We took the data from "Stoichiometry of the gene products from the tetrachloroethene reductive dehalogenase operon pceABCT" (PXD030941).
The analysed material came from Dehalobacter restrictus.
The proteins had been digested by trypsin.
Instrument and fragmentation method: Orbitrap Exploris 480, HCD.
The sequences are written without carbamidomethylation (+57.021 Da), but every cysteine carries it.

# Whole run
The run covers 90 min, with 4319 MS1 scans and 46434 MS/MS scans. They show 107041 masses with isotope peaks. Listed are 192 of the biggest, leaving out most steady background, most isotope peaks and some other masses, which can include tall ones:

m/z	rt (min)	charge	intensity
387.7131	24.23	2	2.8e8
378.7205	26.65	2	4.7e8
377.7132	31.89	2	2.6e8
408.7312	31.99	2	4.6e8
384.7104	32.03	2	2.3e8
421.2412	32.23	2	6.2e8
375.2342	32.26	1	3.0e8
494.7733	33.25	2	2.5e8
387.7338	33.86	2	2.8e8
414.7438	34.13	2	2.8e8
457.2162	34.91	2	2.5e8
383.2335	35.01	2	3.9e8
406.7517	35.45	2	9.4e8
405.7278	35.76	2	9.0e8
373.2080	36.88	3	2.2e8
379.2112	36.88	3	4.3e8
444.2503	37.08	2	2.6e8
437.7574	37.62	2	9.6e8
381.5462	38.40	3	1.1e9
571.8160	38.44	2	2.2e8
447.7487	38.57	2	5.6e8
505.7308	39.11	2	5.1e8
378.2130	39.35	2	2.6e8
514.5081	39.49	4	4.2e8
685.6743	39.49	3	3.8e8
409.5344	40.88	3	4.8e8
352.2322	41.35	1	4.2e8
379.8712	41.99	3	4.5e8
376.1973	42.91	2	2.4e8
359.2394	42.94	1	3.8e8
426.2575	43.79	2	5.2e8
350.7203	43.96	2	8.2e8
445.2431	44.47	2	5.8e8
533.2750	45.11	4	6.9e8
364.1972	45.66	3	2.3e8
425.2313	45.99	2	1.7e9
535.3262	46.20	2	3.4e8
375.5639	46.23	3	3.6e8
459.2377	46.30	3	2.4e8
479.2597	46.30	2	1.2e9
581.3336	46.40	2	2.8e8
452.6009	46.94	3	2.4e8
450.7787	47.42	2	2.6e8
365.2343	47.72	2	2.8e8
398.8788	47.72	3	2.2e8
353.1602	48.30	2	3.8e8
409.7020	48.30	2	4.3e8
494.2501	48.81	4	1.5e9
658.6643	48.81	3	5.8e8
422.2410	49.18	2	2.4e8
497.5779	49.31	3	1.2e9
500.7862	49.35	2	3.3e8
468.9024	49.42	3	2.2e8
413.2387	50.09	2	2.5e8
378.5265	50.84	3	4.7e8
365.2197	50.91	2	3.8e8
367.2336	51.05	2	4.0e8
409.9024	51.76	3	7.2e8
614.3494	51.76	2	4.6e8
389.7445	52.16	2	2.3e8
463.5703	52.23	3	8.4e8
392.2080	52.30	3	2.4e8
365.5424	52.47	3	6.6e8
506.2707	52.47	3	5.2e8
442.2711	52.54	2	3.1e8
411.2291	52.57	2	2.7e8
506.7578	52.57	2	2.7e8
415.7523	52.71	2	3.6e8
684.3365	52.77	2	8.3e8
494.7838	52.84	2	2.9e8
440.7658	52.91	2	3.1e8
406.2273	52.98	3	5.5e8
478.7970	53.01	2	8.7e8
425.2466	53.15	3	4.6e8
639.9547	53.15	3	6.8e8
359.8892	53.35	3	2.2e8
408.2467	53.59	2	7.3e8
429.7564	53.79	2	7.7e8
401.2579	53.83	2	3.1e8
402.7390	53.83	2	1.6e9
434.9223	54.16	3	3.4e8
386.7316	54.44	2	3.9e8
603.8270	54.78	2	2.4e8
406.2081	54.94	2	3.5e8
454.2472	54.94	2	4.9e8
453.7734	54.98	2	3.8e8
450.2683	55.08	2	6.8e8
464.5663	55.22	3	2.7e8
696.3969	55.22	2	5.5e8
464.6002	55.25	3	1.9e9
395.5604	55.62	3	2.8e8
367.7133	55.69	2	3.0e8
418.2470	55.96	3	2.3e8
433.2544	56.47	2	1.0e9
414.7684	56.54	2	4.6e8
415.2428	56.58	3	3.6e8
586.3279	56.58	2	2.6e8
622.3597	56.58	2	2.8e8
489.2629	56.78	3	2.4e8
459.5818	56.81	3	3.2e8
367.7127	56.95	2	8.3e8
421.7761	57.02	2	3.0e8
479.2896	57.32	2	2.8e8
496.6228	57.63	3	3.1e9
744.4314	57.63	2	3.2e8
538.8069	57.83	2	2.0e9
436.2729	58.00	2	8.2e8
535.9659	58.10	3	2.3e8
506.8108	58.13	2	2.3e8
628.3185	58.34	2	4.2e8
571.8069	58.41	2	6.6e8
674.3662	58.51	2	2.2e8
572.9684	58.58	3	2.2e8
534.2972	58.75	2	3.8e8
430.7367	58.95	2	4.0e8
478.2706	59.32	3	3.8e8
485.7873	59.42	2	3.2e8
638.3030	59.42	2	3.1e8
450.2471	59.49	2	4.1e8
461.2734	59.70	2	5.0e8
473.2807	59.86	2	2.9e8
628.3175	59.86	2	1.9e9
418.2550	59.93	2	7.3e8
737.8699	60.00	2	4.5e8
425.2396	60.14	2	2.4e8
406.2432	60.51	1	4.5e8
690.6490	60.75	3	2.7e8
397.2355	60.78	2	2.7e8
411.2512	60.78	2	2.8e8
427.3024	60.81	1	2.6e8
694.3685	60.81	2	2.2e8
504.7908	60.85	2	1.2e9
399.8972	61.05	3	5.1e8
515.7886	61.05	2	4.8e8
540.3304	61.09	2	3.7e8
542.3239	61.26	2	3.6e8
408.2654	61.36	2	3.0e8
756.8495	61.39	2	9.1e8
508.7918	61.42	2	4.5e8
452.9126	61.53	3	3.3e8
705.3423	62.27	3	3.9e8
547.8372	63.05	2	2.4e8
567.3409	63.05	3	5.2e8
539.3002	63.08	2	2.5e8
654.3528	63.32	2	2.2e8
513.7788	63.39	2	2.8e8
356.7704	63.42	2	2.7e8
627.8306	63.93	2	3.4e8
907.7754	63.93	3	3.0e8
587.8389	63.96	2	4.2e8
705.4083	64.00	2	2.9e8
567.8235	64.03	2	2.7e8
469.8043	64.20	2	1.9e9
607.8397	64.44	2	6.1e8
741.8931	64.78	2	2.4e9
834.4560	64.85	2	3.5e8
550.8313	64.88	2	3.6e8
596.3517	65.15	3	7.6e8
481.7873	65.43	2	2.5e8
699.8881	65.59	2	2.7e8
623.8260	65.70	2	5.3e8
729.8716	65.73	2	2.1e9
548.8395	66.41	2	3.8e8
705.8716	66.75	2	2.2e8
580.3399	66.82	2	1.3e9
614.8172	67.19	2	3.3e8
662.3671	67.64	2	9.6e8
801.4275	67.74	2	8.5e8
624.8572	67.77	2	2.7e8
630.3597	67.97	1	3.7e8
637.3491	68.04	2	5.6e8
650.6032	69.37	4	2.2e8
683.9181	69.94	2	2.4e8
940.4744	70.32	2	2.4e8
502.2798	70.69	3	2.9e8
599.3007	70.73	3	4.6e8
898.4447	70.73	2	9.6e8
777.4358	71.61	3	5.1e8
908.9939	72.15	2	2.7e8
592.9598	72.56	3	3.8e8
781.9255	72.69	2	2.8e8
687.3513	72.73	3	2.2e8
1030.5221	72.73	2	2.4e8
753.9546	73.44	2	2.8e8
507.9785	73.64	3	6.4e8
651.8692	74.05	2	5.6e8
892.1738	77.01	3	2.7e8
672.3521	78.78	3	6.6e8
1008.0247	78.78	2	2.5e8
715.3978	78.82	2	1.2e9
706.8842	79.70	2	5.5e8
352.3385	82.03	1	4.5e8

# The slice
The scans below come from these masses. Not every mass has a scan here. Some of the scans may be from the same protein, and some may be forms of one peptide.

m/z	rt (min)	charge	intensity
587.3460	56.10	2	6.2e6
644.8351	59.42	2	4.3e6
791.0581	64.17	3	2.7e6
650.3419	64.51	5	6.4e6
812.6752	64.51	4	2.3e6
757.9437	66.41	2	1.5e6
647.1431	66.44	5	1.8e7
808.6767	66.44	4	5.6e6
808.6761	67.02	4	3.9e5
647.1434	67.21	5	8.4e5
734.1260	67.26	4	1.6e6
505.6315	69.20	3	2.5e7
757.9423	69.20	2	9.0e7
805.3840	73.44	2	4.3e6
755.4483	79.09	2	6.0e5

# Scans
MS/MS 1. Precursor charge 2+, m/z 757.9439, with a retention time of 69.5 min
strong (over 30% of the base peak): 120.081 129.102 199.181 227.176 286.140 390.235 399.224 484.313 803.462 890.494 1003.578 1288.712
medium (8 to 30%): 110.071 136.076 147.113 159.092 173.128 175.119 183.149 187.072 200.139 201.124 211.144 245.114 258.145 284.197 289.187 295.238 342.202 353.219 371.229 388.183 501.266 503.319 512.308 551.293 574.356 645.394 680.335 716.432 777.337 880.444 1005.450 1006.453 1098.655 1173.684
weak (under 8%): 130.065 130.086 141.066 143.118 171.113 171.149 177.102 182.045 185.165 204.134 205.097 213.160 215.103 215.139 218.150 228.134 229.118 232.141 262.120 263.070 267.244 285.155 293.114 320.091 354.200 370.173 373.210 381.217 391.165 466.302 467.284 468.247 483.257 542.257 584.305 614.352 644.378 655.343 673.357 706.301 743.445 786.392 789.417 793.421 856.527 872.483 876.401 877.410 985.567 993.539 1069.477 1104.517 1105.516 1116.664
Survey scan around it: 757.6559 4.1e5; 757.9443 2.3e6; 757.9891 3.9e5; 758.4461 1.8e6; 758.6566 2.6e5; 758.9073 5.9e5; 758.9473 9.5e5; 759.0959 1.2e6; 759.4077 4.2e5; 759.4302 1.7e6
Putative peptide: ILDGIISSAAAITAAK 99%
Source protein: Nicotinate-nucleotide--dimethylbenzimidazole phosphoribosyltransferase (cobT, A0A857DIK5)
Matched peaks:
- 129.102: y1-H2O
- 130.086: y1-NH3
- 143.118: internal GI-CO
- 147.113: y1
- 171.113: internal GI
- 199.181: a2
- 200.139: y2-H2O
- 201.124: y2-NH3
- 215.139: internal IT
- 218.150: y2
- 227.176: b2
- 229.118: internal LD
- 284.197: internal GII
- 286.140: internal LDG
- 289.187: y3
- 342.202: b3
- 371.229: a4
- 373.210: y4-NH3
- 381.217: b4-H2O
- 390.235: y4
- 399.224: b4
- 484.313: a5
- 503.319: y5
- 512.308: b5
- 574.356: y6
- 645.394: y7
- 716.432: y8
- 803.462: y9
- 872.483: y10-H2O
- 890.494: y10
- 985.567: y11-H2O
- 1003.578: y11
- 1098.655: y12-H2O
- 1116.664: y12
- 1173.684: y13
- 1288.712: y14

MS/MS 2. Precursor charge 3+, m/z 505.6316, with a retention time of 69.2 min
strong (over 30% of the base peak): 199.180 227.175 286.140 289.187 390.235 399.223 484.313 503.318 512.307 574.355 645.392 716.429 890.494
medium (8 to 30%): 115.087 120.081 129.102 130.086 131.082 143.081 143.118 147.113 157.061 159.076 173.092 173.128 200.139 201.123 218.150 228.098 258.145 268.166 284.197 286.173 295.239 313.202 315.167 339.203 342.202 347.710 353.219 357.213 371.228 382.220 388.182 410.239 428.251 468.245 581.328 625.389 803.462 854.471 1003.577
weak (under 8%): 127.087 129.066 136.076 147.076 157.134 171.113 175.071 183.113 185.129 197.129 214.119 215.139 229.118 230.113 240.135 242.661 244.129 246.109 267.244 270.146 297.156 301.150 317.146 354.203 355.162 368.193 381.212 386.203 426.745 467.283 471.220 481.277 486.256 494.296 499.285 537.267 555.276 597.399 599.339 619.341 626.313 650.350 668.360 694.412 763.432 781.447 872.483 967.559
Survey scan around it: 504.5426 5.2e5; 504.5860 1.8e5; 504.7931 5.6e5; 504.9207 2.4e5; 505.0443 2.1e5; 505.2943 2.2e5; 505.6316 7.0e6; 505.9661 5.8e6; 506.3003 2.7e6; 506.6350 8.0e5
Same neutral mass as scan 1, in a different charge state and at about the same time. The peaks in common include scan 1's y4, y5, y6, y7, y8, y9, y10 and y11.
Putative peptide: ILDGIISSAAAITAAK 99%
Source protein: Nicotinate-nucleotide--dimethylbenzimidazole phosphoribosyltransferase (cobT, A0A857DIK5)
Matched peaks:
- 115.087: internal AA-CO
- 129.102: y1-H2O
- 130.086: y1-NH3
- 131.082: internal SA-CO
- 143.081: internal AA
- 143.118: internal GI-CO
- 147.076: internal SS-CO
- 147.113: y1
- 157.061: internal SS-H2O
- 157.134: internal AI-CO
- 159.076: internal SA
- 171.113: internal GI
- 173.092: internal TA
- 175.071: internal SS
- 185.129: internal AI
- 197.129: internal IT-H2O
- 199.180: a2
- 200.139: y2-H2O
- 201.123: y2-NH3
- 214.119: internal AAA
- 215.139: internal IT
- 218.150: y2
- 227.175: b2
- 228.098: internal SSA-H2O
- 229.118: internal LD
- 230.113: internal SAA
- 244.129: internal TAA
- 246.109: internal SSA
- 268.166: internal AIT-H2O
- 284.197: internal GII
- 286.140: internal LDG
- 286.173: internal AIT
- 289.187: y3
- 301.150: internal SAAA
- 317.146: internal SSAA
- 342.202: b3
- 357.213: internal AAIT
- 371.228: a4
- 381.212: b4-H2O
- 390.235: y4
- 399.223: b4
- 484.313: a5
- 494.296: b5-H2O
- 503.318: y5
- 512.307: b5
- 574.355: y6
- 597.399: a6
- 625.389: b6
- 645.392: y7
- 694.412: b7-H2O
- 716.429: y8
- 781.447: b8-H2O
- 803.462: y9
- 872.483: y10-H2O
- 890.494: y10
- 1003.577: y11

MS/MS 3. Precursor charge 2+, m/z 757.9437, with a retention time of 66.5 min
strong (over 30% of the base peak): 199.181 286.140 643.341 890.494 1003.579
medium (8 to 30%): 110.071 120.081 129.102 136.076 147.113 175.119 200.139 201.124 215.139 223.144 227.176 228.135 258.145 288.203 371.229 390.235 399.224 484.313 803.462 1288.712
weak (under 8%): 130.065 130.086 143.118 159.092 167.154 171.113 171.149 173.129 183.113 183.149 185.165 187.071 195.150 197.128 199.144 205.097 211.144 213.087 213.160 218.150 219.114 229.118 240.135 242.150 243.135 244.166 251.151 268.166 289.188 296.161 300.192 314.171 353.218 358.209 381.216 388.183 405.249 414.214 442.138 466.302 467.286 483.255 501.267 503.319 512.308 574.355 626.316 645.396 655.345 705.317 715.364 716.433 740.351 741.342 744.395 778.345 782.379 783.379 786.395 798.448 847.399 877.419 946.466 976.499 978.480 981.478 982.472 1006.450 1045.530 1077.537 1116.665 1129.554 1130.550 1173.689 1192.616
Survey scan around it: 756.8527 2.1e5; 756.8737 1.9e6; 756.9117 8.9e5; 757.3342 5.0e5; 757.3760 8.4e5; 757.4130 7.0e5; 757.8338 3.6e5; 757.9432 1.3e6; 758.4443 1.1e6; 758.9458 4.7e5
Same neutral mass as scan 2, at another charge, but 3 min earlier. Recurring here: that scan's y4, y5, y6, y7, y8, y9, y10 and y11.
Putative peptide: ILDGIISSAAAITAAK 99%
Source protein: Nicotinate-nucleotide--dimethylbenzimidazole phosphoribosyltransferase (cobT, A0A857DIK5)
Matched peaks:
- 129.102: y1-H2O
- 130.086: y1-NH3
- 147.113: y1
- 199.181: a2
- 200.139: y2-H2O
- 201.124: y2-NH3
- 218.150: y2
- 227.176: b2
- 286.140: internal LDG
- 289.188: y3
- 371.229: a4
- 381.216: b4-H2O
- 390.235: y4
- 399.224: b4
- 484.313: a5
- 503.319: y5
- 512.308: b5
- 574.355: y6
- 645.396: y7
- 716.433: y8
- 803.462: y9
- 890.494: y10
- 1003.579: y11
- 1116.665: y12
- 1173.689: y13
- 1288.712: y14

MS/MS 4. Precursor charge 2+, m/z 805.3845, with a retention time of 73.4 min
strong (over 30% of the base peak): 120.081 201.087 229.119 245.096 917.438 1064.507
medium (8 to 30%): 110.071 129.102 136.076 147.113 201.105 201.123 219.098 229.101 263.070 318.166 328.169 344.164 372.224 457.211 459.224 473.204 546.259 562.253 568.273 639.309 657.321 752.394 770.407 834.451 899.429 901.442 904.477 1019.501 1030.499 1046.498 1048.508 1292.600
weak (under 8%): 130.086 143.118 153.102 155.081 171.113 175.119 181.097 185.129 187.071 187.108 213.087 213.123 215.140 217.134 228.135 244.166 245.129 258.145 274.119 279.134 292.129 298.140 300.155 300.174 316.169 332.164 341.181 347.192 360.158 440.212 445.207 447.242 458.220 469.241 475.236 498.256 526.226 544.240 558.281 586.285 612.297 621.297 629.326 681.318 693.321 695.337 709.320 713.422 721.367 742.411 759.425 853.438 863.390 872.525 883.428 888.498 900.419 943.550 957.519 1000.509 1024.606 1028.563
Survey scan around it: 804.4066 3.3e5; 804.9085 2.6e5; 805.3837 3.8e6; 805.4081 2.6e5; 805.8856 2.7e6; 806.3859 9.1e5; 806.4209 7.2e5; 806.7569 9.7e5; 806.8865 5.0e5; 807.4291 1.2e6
Putative peptide: LGEGTGAALM(+15.99)FPMVEA 95%
Source protein: Nicotinate-nucleotide--dimethylbenzimidazole phosphoribosyltransferase (cobT, A0A857DIK5)
Matched peaks:
- 120.081: imm(F)
- 143.118: a2
- 153.102: b2-H2O
- 171.113: b2
- 201.087: y2-H2O
- 219.098: y2
- 300.155: b3
- 318.166: y3
- 328.169: internal PMV
- 332.164: internal ALM(+15.99)
- 360.158: internal MVE
- 440.212: b5-H2O
- 457.211: internal PMVE
- 458.220: b5
- 475.236: internal FPMV
- 546.259: y5
- 568.273: b7-H2O
- 586.285: b7
- 629.326: a8
- 639.309: b8-H2O
- 657.321: b8
- 693.321: y6
- 742.411: a9
- 752.394: b9-H2O
- 770.407: b9
- 853.438: b10-CH4SO
- 899.429: b10-H2O
- 917.438: b10
- 1000.509: b11-CH4SO
- 1046.498: b11-H2O
- 1064.507: b11
- 1292.600: b13

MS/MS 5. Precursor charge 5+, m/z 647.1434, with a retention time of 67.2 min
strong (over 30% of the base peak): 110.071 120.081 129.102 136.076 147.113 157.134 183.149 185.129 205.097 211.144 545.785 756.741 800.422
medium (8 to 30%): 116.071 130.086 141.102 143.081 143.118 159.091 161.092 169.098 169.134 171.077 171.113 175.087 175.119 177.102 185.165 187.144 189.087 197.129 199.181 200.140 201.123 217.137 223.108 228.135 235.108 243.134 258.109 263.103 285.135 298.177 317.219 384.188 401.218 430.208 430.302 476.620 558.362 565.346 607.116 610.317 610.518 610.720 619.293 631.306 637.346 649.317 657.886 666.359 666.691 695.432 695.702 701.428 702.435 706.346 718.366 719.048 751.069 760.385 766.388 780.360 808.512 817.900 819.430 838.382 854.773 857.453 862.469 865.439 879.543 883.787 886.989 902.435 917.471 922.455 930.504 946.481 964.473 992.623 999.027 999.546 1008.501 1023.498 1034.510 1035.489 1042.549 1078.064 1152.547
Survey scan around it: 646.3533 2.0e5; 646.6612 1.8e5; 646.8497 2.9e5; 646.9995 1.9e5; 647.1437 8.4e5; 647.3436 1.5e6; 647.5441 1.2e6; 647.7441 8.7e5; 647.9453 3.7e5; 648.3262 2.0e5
Putative peptide: LAPLSTSYMIASHSSEELGQHLALHQLGLK 99%
Source protein: Nicotinate-nucleotide--dimethylbenzimidazole phosphoribosyltransferase (cobT, A0A857DIK5)
Matched peaks:
- 110.071: imm(H)
- 129.102: y1-H2O
- 130.086: y1-NH3
- 136.076: imm(Y)
- 147.113: y1
- 157.134: a2
- 185.129: b2
- 298.177: internal PLS
- 317.219: y3
- 430.302: y4
- 476.620: y13(3+)
- 558.362: y5
- 565.346: y10(2+)
- 610.317: y28(5+)
- 610.518: y28(5+) iso1
- 610.720: y28(5+) iso2
- 649.317: internal PLSTSY
- 657.886: y12(2+)
- 666.359: y18(3+)
- 666.691: y18(3+) iso1
- 719.048: y20(3+)
- 756.741: y21(3+)
- 800.422: y22(3+)
- 808.512: y7
- 854.773: y23(3+)
- 879.543: y8
- 883.787: y24(3+)
- 886.989: y16(2+)
- 917.471: y25(3+)
- 930.504: y17(2+)
- 946.481: y26(3+)
- 964.473: b9
- 992.623: y9
- 999.027: y18(2+)
- 1042.549: y19(2+)
- 1078.064: y20(2+)

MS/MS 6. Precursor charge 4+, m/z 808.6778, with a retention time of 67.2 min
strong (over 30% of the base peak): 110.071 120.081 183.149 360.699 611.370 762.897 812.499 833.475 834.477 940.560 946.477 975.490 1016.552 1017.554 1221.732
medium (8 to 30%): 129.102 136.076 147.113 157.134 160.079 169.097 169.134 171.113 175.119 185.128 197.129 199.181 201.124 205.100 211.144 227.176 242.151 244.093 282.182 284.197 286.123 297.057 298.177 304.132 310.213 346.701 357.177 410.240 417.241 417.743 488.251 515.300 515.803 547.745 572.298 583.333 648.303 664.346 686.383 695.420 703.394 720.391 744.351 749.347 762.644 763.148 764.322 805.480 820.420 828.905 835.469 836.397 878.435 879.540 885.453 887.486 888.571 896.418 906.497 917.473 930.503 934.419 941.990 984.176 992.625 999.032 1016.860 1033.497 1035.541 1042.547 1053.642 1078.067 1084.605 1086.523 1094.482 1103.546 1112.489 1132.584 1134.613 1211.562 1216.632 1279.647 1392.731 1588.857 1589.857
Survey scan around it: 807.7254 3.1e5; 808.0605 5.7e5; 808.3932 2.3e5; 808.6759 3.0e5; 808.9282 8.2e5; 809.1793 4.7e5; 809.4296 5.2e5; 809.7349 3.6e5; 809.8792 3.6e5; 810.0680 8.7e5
The same neutral mass as scan 5, in a different charge state and at about the same time. Shared peaks include that scan's y8, y9, y17(2+), y18(2+), y19(2+), y20(2+), y25(3+) and y26(3+).
Putative peptide: LAPLSTSYMIASHSSEELGQHLALHQLGLK 90%
Source protein: Nicotinate-nucleotide--dimethylbenzimidazole phosphoribosyltransferase (cobT, A0A857DIK5)
Matched peaks:
- 110.071: imm(H)
- 129.102: y1-H2O
- 136.076: imm(Y)
- 147.113: y1
- 157.134: a2
- 185.128: b2
- 282.182: b3
- 695.420: y6
- 762.644: y28(4+)
- 762.897: y28(4+) iso1
- 763.148: y28(4+) iso2
- 879.540: y8
- 917.473: y25(3+)
- 930.503: y17(2+)
- 946.477: y26(3+)
- 984.176: y27(3+)
- 992.625: y9
- 999.032: y18(2+)
- 1042.547: y19(2+)
- 1078.067: y20(2+)
- 1134.613: y21(2+)

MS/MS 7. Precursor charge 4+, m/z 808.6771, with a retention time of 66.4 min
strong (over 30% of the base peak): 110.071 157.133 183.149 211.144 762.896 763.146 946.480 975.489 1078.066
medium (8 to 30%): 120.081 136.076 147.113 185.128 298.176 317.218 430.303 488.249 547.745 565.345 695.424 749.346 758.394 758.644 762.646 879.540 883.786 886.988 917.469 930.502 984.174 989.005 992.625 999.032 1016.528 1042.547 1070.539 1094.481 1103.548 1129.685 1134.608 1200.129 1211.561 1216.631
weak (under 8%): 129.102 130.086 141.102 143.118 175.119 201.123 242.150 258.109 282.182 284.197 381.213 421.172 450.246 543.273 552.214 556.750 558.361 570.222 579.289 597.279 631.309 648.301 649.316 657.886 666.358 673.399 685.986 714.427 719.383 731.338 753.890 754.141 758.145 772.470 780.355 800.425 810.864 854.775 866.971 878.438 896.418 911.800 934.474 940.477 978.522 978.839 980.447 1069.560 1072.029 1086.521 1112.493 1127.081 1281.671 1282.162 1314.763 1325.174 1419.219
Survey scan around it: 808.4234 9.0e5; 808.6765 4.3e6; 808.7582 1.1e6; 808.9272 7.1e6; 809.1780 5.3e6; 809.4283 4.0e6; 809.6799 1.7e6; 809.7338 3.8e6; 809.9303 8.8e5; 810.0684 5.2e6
Same neutral mass as scan 5, in a different charge state. The peaks in common include scan 5's y18(3+), y19(2+), y20(2+), y22(3+), y23(3+), y24(3+), y25(3+) and y26(3+).
Putative peptide: LAPLSTSYMIASHSSEELGQHLALHQLGLK 99%
Source protein: Nicotinate-nucleotide--dimethylbenzimidazole phosphoribosyltransferase (cobT, A0A857DIK5)
Matched peaks:
- 110.071: imm(H)
- 129.102: y1-H2O
- 130.086: y1-NH3
- 136.076: imm(Y)
- 147.113: y1
- 157.133: a2
- 183.149: internal PL-CO
- 185.128: b2
- 201.123: internal LS
- 211.144: internal PL
- 242.150: internal QL
- 282.182: b3
- 284.197: internal LGL
- 298.176: internal PLS
- 317.218: y3
- 430.303: y4
- 450.246: internal QHLA
- 558.361: y5
- 565.345: y10(2+)
- 649.316: internal PLSTSY
- 657.886: y12(2+)
- 666.358: y18(3+)
- 695.424: y6
- 714.427: y13(2+)
- 762.646: y28(4+)
- 762.896: y28(4+) iso1
- 763.146: y28(4+) iso2
- 800.425: y22(3+)
- 854.775: y23(3+)
- 879.540: y8
- 883.786: y24(3+)
- 886.988: y16(2+)
- 917.469: y25(3+)
- 930.502: y17(2+)
- 946.480: y26(3+)
- 984.174: y27(3+)
- 992.625: y9
- 999.032: y18(2+)
- 1016.528: y28(3+)
- 1042.547: y19(2+)
- 1069.560: y20-NH3(2+)
- 1078.066: y20(2+)
- 1129.685: y10
- 1134.608: y21(2+)
- 1200.129: y22(2+)
- 1281.671: y23(2+)
- 1282.162: y23(2+) iso1
- 1314.763: y12
- 1325.174: y24(2+)
- 1419.219: y26(2+)

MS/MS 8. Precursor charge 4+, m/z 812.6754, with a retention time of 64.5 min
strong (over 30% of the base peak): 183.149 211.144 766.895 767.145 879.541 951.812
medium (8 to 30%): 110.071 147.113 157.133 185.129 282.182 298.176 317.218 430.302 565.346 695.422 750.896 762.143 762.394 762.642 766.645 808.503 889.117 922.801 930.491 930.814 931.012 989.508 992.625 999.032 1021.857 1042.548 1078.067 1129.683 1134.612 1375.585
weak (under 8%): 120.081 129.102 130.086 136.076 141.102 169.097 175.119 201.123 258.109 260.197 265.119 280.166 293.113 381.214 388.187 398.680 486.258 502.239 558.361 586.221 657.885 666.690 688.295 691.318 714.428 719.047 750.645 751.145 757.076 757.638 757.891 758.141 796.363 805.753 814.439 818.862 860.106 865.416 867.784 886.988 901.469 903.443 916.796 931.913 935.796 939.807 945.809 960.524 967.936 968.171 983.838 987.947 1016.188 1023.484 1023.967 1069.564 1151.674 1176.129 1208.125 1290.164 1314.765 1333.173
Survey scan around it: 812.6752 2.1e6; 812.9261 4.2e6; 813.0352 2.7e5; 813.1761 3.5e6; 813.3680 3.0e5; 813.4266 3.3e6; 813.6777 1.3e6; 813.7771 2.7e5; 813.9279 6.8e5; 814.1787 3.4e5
Compared with scan 6, the neutral mass is about 15.99 Da heavier. Recurring here: scan 6's y1, y6, y8, y9, y18(2+), y19(2+), y20(2+) and y21(2+). Moved by the same mass, divided by the ion's charge: scan 6's y25(3+) to 922.801, y26(3+) to 951.812, y27(3+) to 989.508, y28(4+) to 766.645.
Putative peptide: LAPLSTSYM(+15.99)IASHSSEELGQHLALHQLGLK 99%
Source protein: Nicotinate-nucleotide--dimethylbenzimidazole phosphoribosyltransferase (cobT, A0A857DIK5)
Matched peaks:
- 110.071: imm(H)
- 129.102: y1-H2O
- 130.086: y1-NH3
- 136.076: imm(Y)
- 141.102: internal AP-CO
- 147.113: y1
- 157.133: a2
- 169.097: internal AP
- 183.149: internal PL-CO
- 185.129: b2
- 201.123: internal LS
- 211.144: internal PL
- 260.197: y2
- 280.166: internal PLS-H2O
- 282.182: b3
- 298.176: internal PLS
- 317.218: y3
- 430.302: y4
- 486.258: internal PLSTS
- 558.361: y5
- 565.346: y10(2+)
- 657.885: y12(2+)
- 695.422: y6
- 714.428: y13(2+)
- 719.047: y20(3+)
- 766.645: y28(4+)
- 766.895: y28(4+) iso1
- 767.145: y28(4+) iso2
- 805.753: y22(3+)
- 808.503: y7
- 860.106: y23(3+)
- 879.541: y8
- 886.988: y16(2+)
- 889.117: y24(3+)
- 922.801: y25(3+)
- 951.812: y26(3+)
- 989.508: y27(3+)
- 992.625: y9
- 999.032: y18(2+)
- 1021.857: y28(3+)
- 1042.548: y19(2+)
- 1078.067: y20(2+)
- 1129.683: y10
- 1134.612: y21(2+)
- 1176.129: y22-CH4SO(2+)
- 1208.125: y22(2+)
- 1314.765: y12
- 1333.173: y24(2+)

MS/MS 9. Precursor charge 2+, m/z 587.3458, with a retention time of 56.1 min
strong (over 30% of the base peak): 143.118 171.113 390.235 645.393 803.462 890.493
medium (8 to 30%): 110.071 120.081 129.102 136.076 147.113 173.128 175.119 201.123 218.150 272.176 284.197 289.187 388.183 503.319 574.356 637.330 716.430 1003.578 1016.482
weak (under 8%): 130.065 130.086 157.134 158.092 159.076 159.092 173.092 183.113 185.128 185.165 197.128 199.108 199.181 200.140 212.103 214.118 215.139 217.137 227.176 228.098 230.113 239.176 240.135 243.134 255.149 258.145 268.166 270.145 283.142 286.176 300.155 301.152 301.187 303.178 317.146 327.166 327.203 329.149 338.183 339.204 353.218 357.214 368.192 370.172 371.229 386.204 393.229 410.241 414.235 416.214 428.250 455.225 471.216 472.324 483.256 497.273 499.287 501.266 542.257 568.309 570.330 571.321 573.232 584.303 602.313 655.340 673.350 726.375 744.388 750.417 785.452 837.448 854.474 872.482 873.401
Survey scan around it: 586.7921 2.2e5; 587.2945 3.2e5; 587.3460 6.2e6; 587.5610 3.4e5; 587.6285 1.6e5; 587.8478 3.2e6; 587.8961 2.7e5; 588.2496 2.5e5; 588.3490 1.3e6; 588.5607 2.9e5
Against scan 3, the neutral mass is about 341.20 Da lighter. Recurring here: scan 3's y4, y5, y6, y7, y8, y9, y10 and y11. Moved by the same mass: that scan's b5 to 171.113 (b2 here).
Putative peptide: GIISSAAAITAAK 99%
Source protein: Nicotinate-nucleotide--dimethylbenzimidazole phosphoribosyltransferase (cobT, A0A857DIK5)
Matched peaks:
- 129.102: y1-H2O
- 130.086: y1-NH3
- 143.118: a2
- 147.113: y1
- 157.134: internal AI-CO
- 159.076: internal SA
- 171.113: b2
- 173.092: internal TA
- 185.128: internal AI
- 197.128: internal IT-H2O
- 199.181: internal II-CO
- 200.140: y2-H2O
- 201.123: y2-NH3
- 212.103: internal SAA-H2O
- 214.118: internal AAA
- 215.139: internal IT
- 218.150: y2
- 227.176: internal II
- 230.113: internal SAA
- 268.166: internal AIT-H2O
- 284.197: b3
- 286.176: internal AIT
- 289.187: y3
- 301.152: internal SAAA
- 317.146: internal SSAA
- 327.203: internal AAAI
- 353.218: b4-H2O
- 357.214: internal AAIT
- 371.229: b4
- 390.235: y4
- 393.229: y9-H2O(2+)
- 503.319: y5
- 574.356: y6
- 645.393: y7
- 716.430: y8
- 785.452: y9-H2O
- 803.462: y9
- 872.482: y10-H2O
- 890.493: y10
- 1003.578: y11

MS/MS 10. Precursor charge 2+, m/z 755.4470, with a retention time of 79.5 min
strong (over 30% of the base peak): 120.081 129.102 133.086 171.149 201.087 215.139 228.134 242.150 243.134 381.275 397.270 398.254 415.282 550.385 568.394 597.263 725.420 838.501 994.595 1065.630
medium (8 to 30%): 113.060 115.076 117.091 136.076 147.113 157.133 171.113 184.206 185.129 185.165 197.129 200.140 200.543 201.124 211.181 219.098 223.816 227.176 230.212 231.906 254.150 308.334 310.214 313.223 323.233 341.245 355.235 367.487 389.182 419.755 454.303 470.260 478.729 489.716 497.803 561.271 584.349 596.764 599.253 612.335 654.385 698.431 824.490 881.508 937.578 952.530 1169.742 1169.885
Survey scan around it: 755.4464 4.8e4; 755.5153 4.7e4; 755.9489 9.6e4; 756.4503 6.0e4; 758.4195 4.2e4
Putative peptide: IGGLEIAALVGAILEA 99%
Source protein: Nicotinate-nucleotide--dimethylbenzimidazole phosphoribosyltransferase (cobT, A0A857DIK5)
Matched peaks:
- 171.113: b2
- 200.140: a3
- 201.087: y2-H2O
- 219.098: y2
- 228.134: b3
- 242.150: internal GAI
- 355.235: internal AALV
- 470.260: b5
- 654.385: b7
- 725.420: b8
- 838.501: b9
- 937.578: b10
- 994.595: b11
- 1065.630: b12

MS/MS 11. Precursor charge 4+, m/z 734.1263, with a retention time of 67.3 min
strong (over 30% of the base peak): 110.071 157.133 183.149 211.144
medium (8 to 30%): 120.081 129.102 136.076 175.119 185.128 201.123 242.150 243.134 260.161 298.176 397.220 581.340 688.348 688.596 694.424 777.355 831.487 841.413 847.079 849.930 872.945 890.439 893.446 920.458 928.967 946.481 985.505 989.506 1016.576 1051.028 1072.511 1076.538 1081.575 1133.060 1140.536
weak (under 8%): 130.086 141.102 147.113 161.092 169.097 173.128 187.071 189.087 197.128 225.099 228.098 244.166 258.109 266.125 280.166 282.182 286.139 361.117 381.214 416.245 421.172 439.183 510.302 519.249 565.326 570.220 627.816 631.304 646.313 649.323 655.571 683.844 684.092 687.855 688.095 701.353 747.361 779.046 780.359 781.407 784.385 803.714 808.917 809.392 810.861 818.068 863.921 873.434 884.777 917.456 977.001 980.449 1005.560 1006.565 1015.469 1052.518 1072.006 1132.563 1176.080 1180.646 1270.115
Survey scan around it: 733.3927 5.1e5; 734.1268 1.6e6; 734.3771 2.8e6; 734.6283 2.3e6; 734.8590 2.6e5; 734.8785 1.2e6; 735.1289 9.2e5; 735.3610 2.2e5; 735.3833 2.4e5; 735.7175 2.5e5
Against scan 7, the neutral mass is about 298.20 Da lighter. Recurring here: scan 7's b2 and b3. Moved by the same mass: scan 7's y5 to 260.161 (y2 here), y6 to 397.220 (y3 here), y8 to 581.340 (y5 here), y9 to 694.424 (y6 here), y10 to 831.487 (y7 here).
Putative peptide: LAPLSTSYMIASHSSEELGQHLALHQL 99%
Source protein: Nicotinate-nucleotide--dimethylbenzimidazole phosphoribosyltransferase (cobT, A0A857DIK5)
Matched peaks:
- 110.071: imm(H)
- 136.076: imm(Y)
- 141.102: internal AP-CO
- 157.133: a2
- 161.092: internal ST-CO
- 169.097: internal AP
- 173.128: internal LS-CO
- 183.149: internal PL-CO
- 185.128: b2
- 189.087: internal ST
- 201.123: internal LS
- 211.144: internal PL
- 225.099: internal SH
- 242.150: y2-H2O
- 243.134: y2-NH3
- 260.161: y2
- 266.125: internal QH
- 280.166: internal PLS-H2O
- 282.182: b3
- 298.176: internal PLS
- 397.220: y3
- 416.245: y7(2+)
- 439.183: internal STSY
- 510.302: y4
- 565.326: y10(2+)
- 581.340: y5
- 649.323: internal PLSTSY
- 688.095: y25(4+)
- 688.348: y25(4+) iso1
- 688.596: y25(4+) iso2
- 694.424: y6
- 747.361: b21(3+)
- 781.407: y14(2+)
- 784.385: y21(3+)
- 818.068: y22(3+)
- 831.487: y7
- 841.413: y15-NH3(2+)
- 847.079: y23(3+)
- 849.930: y15(2+)
- 884.777: y24(3+)
- 893.446: y16(2+)
- 920.458: y17-NH3(2+)
- 928.967: y17(2+)
- 977.001: y18-NH3(2+)
- 985.505: y18(2+)
- 1051.028: y19(2+)
- 1132.563: y20(2+)
- 1133.060: y20(2+) iso1
- 1176.080: y21(2+)
- 1270.115: y23(2+)

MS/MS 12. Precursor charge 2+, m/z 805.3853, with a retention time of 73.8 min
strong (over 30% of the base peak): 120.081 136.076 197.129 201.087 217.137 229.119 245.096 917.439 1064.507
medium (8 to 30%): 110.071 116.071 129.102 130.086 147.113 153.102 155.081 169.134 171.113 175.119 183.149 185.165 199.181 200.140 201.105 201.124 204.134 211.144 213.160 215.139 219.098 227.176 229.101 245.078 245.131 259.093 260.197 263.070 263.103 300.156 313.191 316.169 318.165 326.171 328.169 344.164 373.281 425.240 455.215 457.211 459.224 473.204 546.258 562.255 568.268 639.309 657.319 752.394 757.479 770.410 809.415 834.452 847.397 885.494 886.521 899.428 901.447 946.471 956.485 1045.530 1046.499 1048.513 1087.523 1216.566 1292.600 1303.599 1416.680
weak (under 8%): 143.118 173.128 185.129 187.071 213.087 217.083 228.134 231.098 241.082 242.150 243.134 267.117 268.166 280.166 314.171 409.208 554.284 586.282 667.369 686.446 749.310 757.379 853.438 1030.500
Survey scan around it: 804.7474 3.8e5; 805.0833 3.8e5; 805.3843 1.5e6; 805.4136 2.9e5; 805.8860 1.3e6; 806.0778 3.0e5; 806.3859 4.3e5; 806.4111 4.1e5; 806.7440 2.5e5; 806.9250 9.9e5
Same precursor as scan 4 and at about the same time. Shared peaks include that scan's b8, b9, b10, b11, b13, y2, y3 and y5.
Putative peptide: LGEGTGAALM(+15.99)FPMVEA 98%
Source protein: Nicotinate-nucleotide--dimethylbenzimidazole phosphoribosyltransferase (cobT, A0A857DIK5)
Matched peaks:
- 120.081: imm(F)
- 143.118: a2
- 153.102: b2-H2O
- 171.113: b2
- 201.087: y2-H2O
- 219.098: y2
- 300.156: b3
- 318.165: y3
- 328.169: internal PMV
- 457.211: internal PMVE
- 546.258: y5
- 568.268: b7-H2O
- 586.282: b7
- 639.309: b8-H2O
- 657.319: b8
- 752.394: b9-H2O
- 770.410: b9
- 853.438: b10-CH4SO
- 899.428: b10-H2O
- 917.439: b10
- 1046.499: b11-H2O
- 1064.507: b11
- 1292.600: b13

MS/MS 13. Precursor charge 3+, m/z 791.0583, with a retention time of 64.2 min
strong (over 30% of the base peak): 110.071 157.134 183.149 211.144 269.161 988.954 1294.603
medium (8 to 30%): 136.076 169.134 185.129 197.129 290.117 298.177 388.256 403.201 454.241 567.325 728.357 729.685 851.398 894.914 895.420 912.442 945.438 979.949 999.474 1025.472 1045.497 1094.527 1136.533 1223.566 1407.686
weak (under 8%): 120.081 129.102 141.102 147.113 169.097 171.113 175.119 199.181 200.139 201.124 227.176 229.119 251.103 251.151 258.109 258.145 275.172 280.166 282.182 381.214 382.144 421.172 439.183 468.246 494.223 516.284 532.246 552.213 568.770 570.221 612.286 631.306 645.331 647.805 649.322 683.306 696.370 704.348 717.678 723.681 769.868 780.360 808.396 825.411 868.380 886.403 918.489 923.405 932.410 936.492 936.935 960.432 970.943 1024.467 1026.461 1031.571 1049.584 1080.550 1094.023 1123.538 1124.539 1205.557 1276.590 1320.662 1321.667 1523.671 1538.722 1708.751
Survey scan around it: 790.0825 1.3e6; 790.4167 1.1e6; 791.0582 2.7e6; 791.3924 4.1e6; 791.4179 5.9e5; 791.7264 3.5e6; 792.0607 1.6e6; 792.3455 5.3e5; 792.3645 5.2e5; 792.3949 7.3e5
Against scan 11, the neutral mass is about 562.32 Da lighter. Recurring here: scan 11's b2 and b3. Moved by the same mass, divided by the ion's charge: that scan's y7 to 269.161 (y2 here), y15(2+) to 568.770 (y10(2+) here), y16(2+) to 612.286 (y11(2+) here), y17(2+) to 647.805 (y12(2+) here), y18(2+) to 704.348 (y13(2+) here).
Putative peptide: LAPLSTSYMIASHSSEELGQHL 99%
Source protein: Nicotinate-nucleotide--dimethylbenzimidazole phosphoribosyltransferase (cobT, A0A857DIK5)
Matched peaks:
- 110.071: imm(H)
- 136.076: imm(Y)
- 141.102: internal AP-CO
- 157.134: a2
- 169.097: internal AP
- 171.113: internal LG
- 183.149: internal PL-CO
- 185.129: b2
- 201.124: internal LS
- 211.144: internal PL
- 251.103: internal SY
- 251.151: y2-H2O
- 269.161: y2
- 280.166: internal PLS-H2O
- 282.182: b3
- 298.177: internal PLS
- 382.144: internal SYM
- 403.201: internal MIAS
- 439.183: internal STSY
- 454.241: y4
- 567.325: y5
- 568.770: y10(2+)
- 612.286: y11(2+)
- 647.805: y12(2+)
- 649.322: internal PLSTSY
- 696.370: y6
- 704.348: y13(2+)
- 729.685: y20(3+)
- 769.868: y14(2+)
- 825.411: y7
- 851.398: y15(2+)
- 886.403: y16-NH3(2+)
- 894.914: y16(2+)
- 895.420: y8-NH3
- 912.442: y8
- 945.438: y17(2+)
- 979.949: y18-H2O(2+)
- 988.954: y18(2+)
- 999.474: y9
- 1045.497: y19(2+)
- 1094.023: y20(2+)
- 1094.527: y20(2+) iso1
- 1136.533: y10
- 1205.557: y11-H2O
- 1223.566: y11
- 1276.590: y12-H2O
- 1294.603: y12
- 1407.686: y13
- 1538.722: y14

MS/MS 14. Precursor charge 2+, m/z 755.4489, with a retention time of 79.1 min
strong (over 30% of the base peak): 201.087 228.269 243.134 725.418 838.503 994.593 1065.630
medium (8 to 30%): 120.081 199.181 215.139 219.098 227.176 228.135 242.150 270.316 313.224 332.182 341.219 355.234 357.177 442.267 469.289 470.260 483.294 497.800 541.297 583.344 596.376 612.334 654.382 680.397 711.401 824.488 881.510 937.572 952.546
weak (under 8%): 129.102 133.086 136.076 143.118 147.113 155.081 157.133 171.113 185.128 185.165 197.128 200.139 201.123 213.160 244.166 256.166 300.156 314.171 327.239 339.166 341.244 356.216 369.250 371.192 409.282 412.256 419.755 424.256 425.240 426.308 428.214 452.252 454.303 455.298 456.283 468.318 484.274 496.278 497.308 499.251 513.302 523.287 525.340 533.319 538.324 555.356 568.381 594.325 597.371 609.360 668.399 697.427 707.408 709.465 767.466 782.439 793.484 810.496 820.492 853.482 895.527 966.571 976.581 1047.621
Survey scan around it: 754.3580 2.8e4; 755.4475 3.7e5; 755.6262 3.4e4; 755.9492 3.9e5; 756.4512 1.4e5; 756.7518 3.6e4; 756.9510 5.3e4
The same precursor as scan 10 and at about the same time. The peaks in common include that scan's b5, b7, b8, b9, b10, b11, b12 and y2.
Putative peptide: IGGLEIAALVGAILEA 99%
Source protein: Nicotinate-nucleotide--dimethylbenzimidazole phosphoribosyltransferase (cobT, A0A857DIK5)
Matched peaks:
- 143.118: a2
- 171.113: b2
- 200.139: a3
- 201.087: y2-H2O
- 219.098: y2
- 228.135: b3
- 242.150: internal GAI
- 256.166: internal IAA
- 300.156: internal GLE
- 313.224: a4
- 314.171: y3-H2O
- 332.182: y3
- 341.219: b4
- 355.234: internal AALV
- 356.216: internal LEI
- 357.177: internal GGLE
- 369.250: internal IAAL
- 442.267: a5
- 452.252: b5-H2O
- 470.260: b5
- 583.344: b6
- 654.382: b7
- 697.427: a8
- 707.408: b8-H2O
- 725.418: b8
- 767.466: y8-H2O
- 820.492: b9-H2O
- 838.503: b9
- 937.572: b10
- 976.581: b11-H2O
- 994.593: b11
- 1047.621: b12-H2O
- 1065.630: b12

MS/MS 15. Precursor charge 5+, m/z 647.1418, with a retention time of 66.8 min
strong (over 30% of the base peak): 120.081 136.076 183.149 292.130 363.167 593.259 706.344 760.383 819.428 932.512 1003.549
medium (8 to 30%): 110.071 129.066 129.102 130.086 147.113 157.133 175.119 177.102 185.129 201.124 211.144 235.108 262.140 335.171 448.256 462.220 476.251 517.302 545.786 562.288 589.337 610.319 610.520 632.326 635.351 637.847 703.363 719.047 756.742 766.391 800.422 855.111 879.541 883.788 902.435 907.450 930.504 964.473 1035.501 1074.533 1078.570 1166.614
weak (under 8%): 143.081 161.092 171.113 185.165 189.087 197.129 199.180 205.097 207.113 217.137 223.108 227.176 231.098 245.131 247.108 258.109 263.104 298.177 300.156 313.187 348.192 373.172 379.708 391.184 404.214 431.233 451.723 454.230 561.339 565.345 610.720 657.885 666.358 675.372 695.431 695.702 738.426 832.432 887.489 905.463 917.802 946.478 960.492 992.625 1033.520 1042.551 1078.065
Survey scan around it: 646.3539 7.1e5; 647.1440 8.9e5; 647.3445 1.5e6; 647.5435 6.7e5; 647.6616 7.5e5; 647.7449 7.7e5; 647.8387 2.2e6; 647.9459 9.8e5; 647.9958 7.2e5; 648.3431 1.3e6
The same neutral mass as scan 7, in a different charge state and at about the same time. Shared peaks include scan 7's y12(2+), y17(2+), y18(3+), y19(2+), y20(2+), y22(3+), y24(3+) and y26(3+).
Putative peptide: LAPLSTSYMIASHSSEELGQHLALHQLGLK 99%
Source protein: Nicotinate-nucleotide--dimethylbenzimidazole phosphoribosyltransferase (cobT, A0A857DIK5)
Matched peaks:
- 110.071: imm(H)
- 129.102: y1-H2O
- 130.086: y1-NH3
- 136.076: imm(Y)
- 147.113: y1
- 157.133: a2
- 185.129: b2
- 298.177: internal PLS
- 300.156: internal ELG
- 565.345: y10(2+)
- 610.319: y28(5+)
- 610.520: y28(5+) iso1
- 610.720: y28(5+) iso2
- 657.885: y12(2+)
- 666.358: y18(3+)
- 719.047: y20(3+)
- 756.742: y21(3+)
- 800.422: y22(3+)
- 879.541: y8
- 883.788: y24(3+)
- 930.504: y17(2+)
- 946.478: y26(3+)
- 964.473: b9
- 992.625: y9
- 1042.551: y19(2+)
- 1078.065: y20(2+)
- 1078.570: y20(2+) iso1

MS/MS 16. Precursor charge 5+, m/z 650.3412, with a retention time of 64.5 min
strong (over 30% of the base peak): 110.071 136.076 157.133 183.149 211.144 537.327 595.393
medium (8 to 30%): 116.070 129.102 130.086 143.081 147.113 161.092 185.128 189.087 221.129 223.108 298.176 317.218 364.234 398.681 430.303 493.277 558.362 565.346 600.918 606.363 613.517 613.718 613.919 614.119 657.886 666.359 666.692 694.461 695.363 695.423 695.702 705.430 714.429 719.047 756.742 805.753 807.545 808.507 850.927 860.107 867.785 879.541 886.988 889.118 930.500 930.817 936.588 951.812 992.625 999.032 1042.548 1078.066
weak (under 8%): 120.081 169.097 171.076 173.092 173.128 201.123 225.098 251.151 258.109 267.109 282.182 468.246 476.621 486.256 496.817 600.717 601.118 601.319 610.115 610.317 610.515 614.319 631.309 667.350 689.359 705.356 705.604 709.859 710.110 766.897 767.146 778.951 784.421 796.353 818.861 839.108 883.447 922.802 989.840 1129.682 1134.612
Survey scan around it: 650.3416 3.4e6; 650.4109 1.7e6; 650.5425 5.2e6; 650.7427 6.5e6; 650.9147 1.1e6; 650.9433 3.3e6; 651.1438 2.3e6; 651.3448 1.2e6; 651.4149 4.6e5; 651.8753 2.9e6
Same neutral mass as scan 8, at another charge and at about the same time. The peaks in common include scan 8's y20(2+), y20(3+), y21(2+), y22(3+), y23(3+), y24(3+), y25(3+) and y26(3+).
Putative peptide: LAPLSTSYM(+15.99)IASHSSEELGQHLALHQLGLK 98%
Source protein: Nicotinate-nucleotide--dimethylbenzimidazole phosphoribosyltransferase (cobT, A0A857DIK5)
Matched peaks:
- 110.071: imm(H)
- 129.102: y1-H2O
- 130.086: y1-NH3
- 136.076: imm(Y)
- 147.113: y1
- 157.133: a2
- 161.092: internal ST-CO
- 169.097: internal AP
- 171.076: internal ST-H2O
- 173.128: internal LS-CO
- 183.149: internal PL-CO
- 185.128: b2
- 189.087: internal ST
- 201.123: internal LS
- 211.144: internal PL
- 225.098: internal SH
- 251.151: internal HL
- 282.182: b3
- 298.176: internal PLS
- 317.218: y3
- 430.303: y4
- 476.621: y13(3+)
- 486.256: internal PLSTS
- 496.817: y9(2+)
- 558.362: y5
- 565.346: y10(2+)
- 613.517: y28(5+)
- 613.718: y28(5+) iso1
- 613.919: y28(5+) iso2
- 614.119: y28(5+) iso3
- 657.886: y12(2+)
- 666.359: y18(3+)
- 666.692: y18(3+) iso1
- 695.363: y19(3+)
- 695.423: y6
- 695.702: y19(3+) iso1
- 714.429: y13(2+)
- 719.047: y20(3+)
- 756.742: y21(3+)
- 778.951: y14(2+)
- 805.753: y22(3+)
- 808.507: y7
- 860.107: y23(3+)
- 879.541: y8
- 886.988: y16(2+)
- 889.118: y24(3+)
- 922.802: y25(3+)
- 930.500: y17(2+)
- 951.812: y26(3+)
- 992.625: y9
- 999.032: y18(2+)
- 1042.548: y19(2+)
- 1078.066: y20(2+)
- 1129.682: y10
- 1134.612: y21(2+)

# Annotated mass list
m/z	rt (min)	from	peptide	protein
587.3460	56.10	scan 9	GIISSAAAITAAK	cobT
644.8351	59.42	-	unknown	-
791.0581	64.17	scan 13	LAPLSTSYMIASHSSEELGQHL	cobT
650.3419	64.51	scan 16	LAPLSTSYM(+15.99)IASHSSEELGQHLALHQLGLK	cobT
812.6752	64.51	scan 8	LAPLSTSYM(+15.99)IASHSSEELGQHLALHQLGLK	cobT
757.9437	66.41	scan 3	ILDGIISSAAAITAAK	cobT
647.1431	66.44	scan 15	LAPLSTSYMIASHSSEELGQHLALHQLGLK	cobT
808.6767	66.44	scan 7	LAPLSTSYMIASHSSEELGQHLALHQLGLK	cobT
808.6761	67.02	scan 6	LAPLSTSYMIASHSSEELGQHLALHQLGLK	cobT
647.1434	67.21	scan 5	LAPLSTSYMIASHSSEELGQHLALHQLGLK	cobT
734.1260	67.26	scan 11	LAPLSTSYMIASHSSEELGQHLALHQL	cobT
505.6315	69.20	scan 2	ILDGIISSAAAITAAK	cobT
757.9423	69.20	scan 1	ILDGIISSAAAITAAK	cobT
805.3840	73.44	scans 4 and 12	LGEGTGAALM(+15.99)FPMVEA	cobT
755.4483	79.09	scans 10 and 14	IGGLEIAALVGAILEA	cobT

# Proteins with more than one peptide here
- Scans 1, 2, 3, 4, 5, 6, 7, 8, 9, 10, 11, 12, 13, 14, 15 and 16: 7 peptides of Nicotinate-nucleotide--dimethylbenzimidazole phosphoribosyltransferase (cobT, A0A857DIK5). These scans cover residues 259-274, 282-327 and 336-351 of its 372 residues.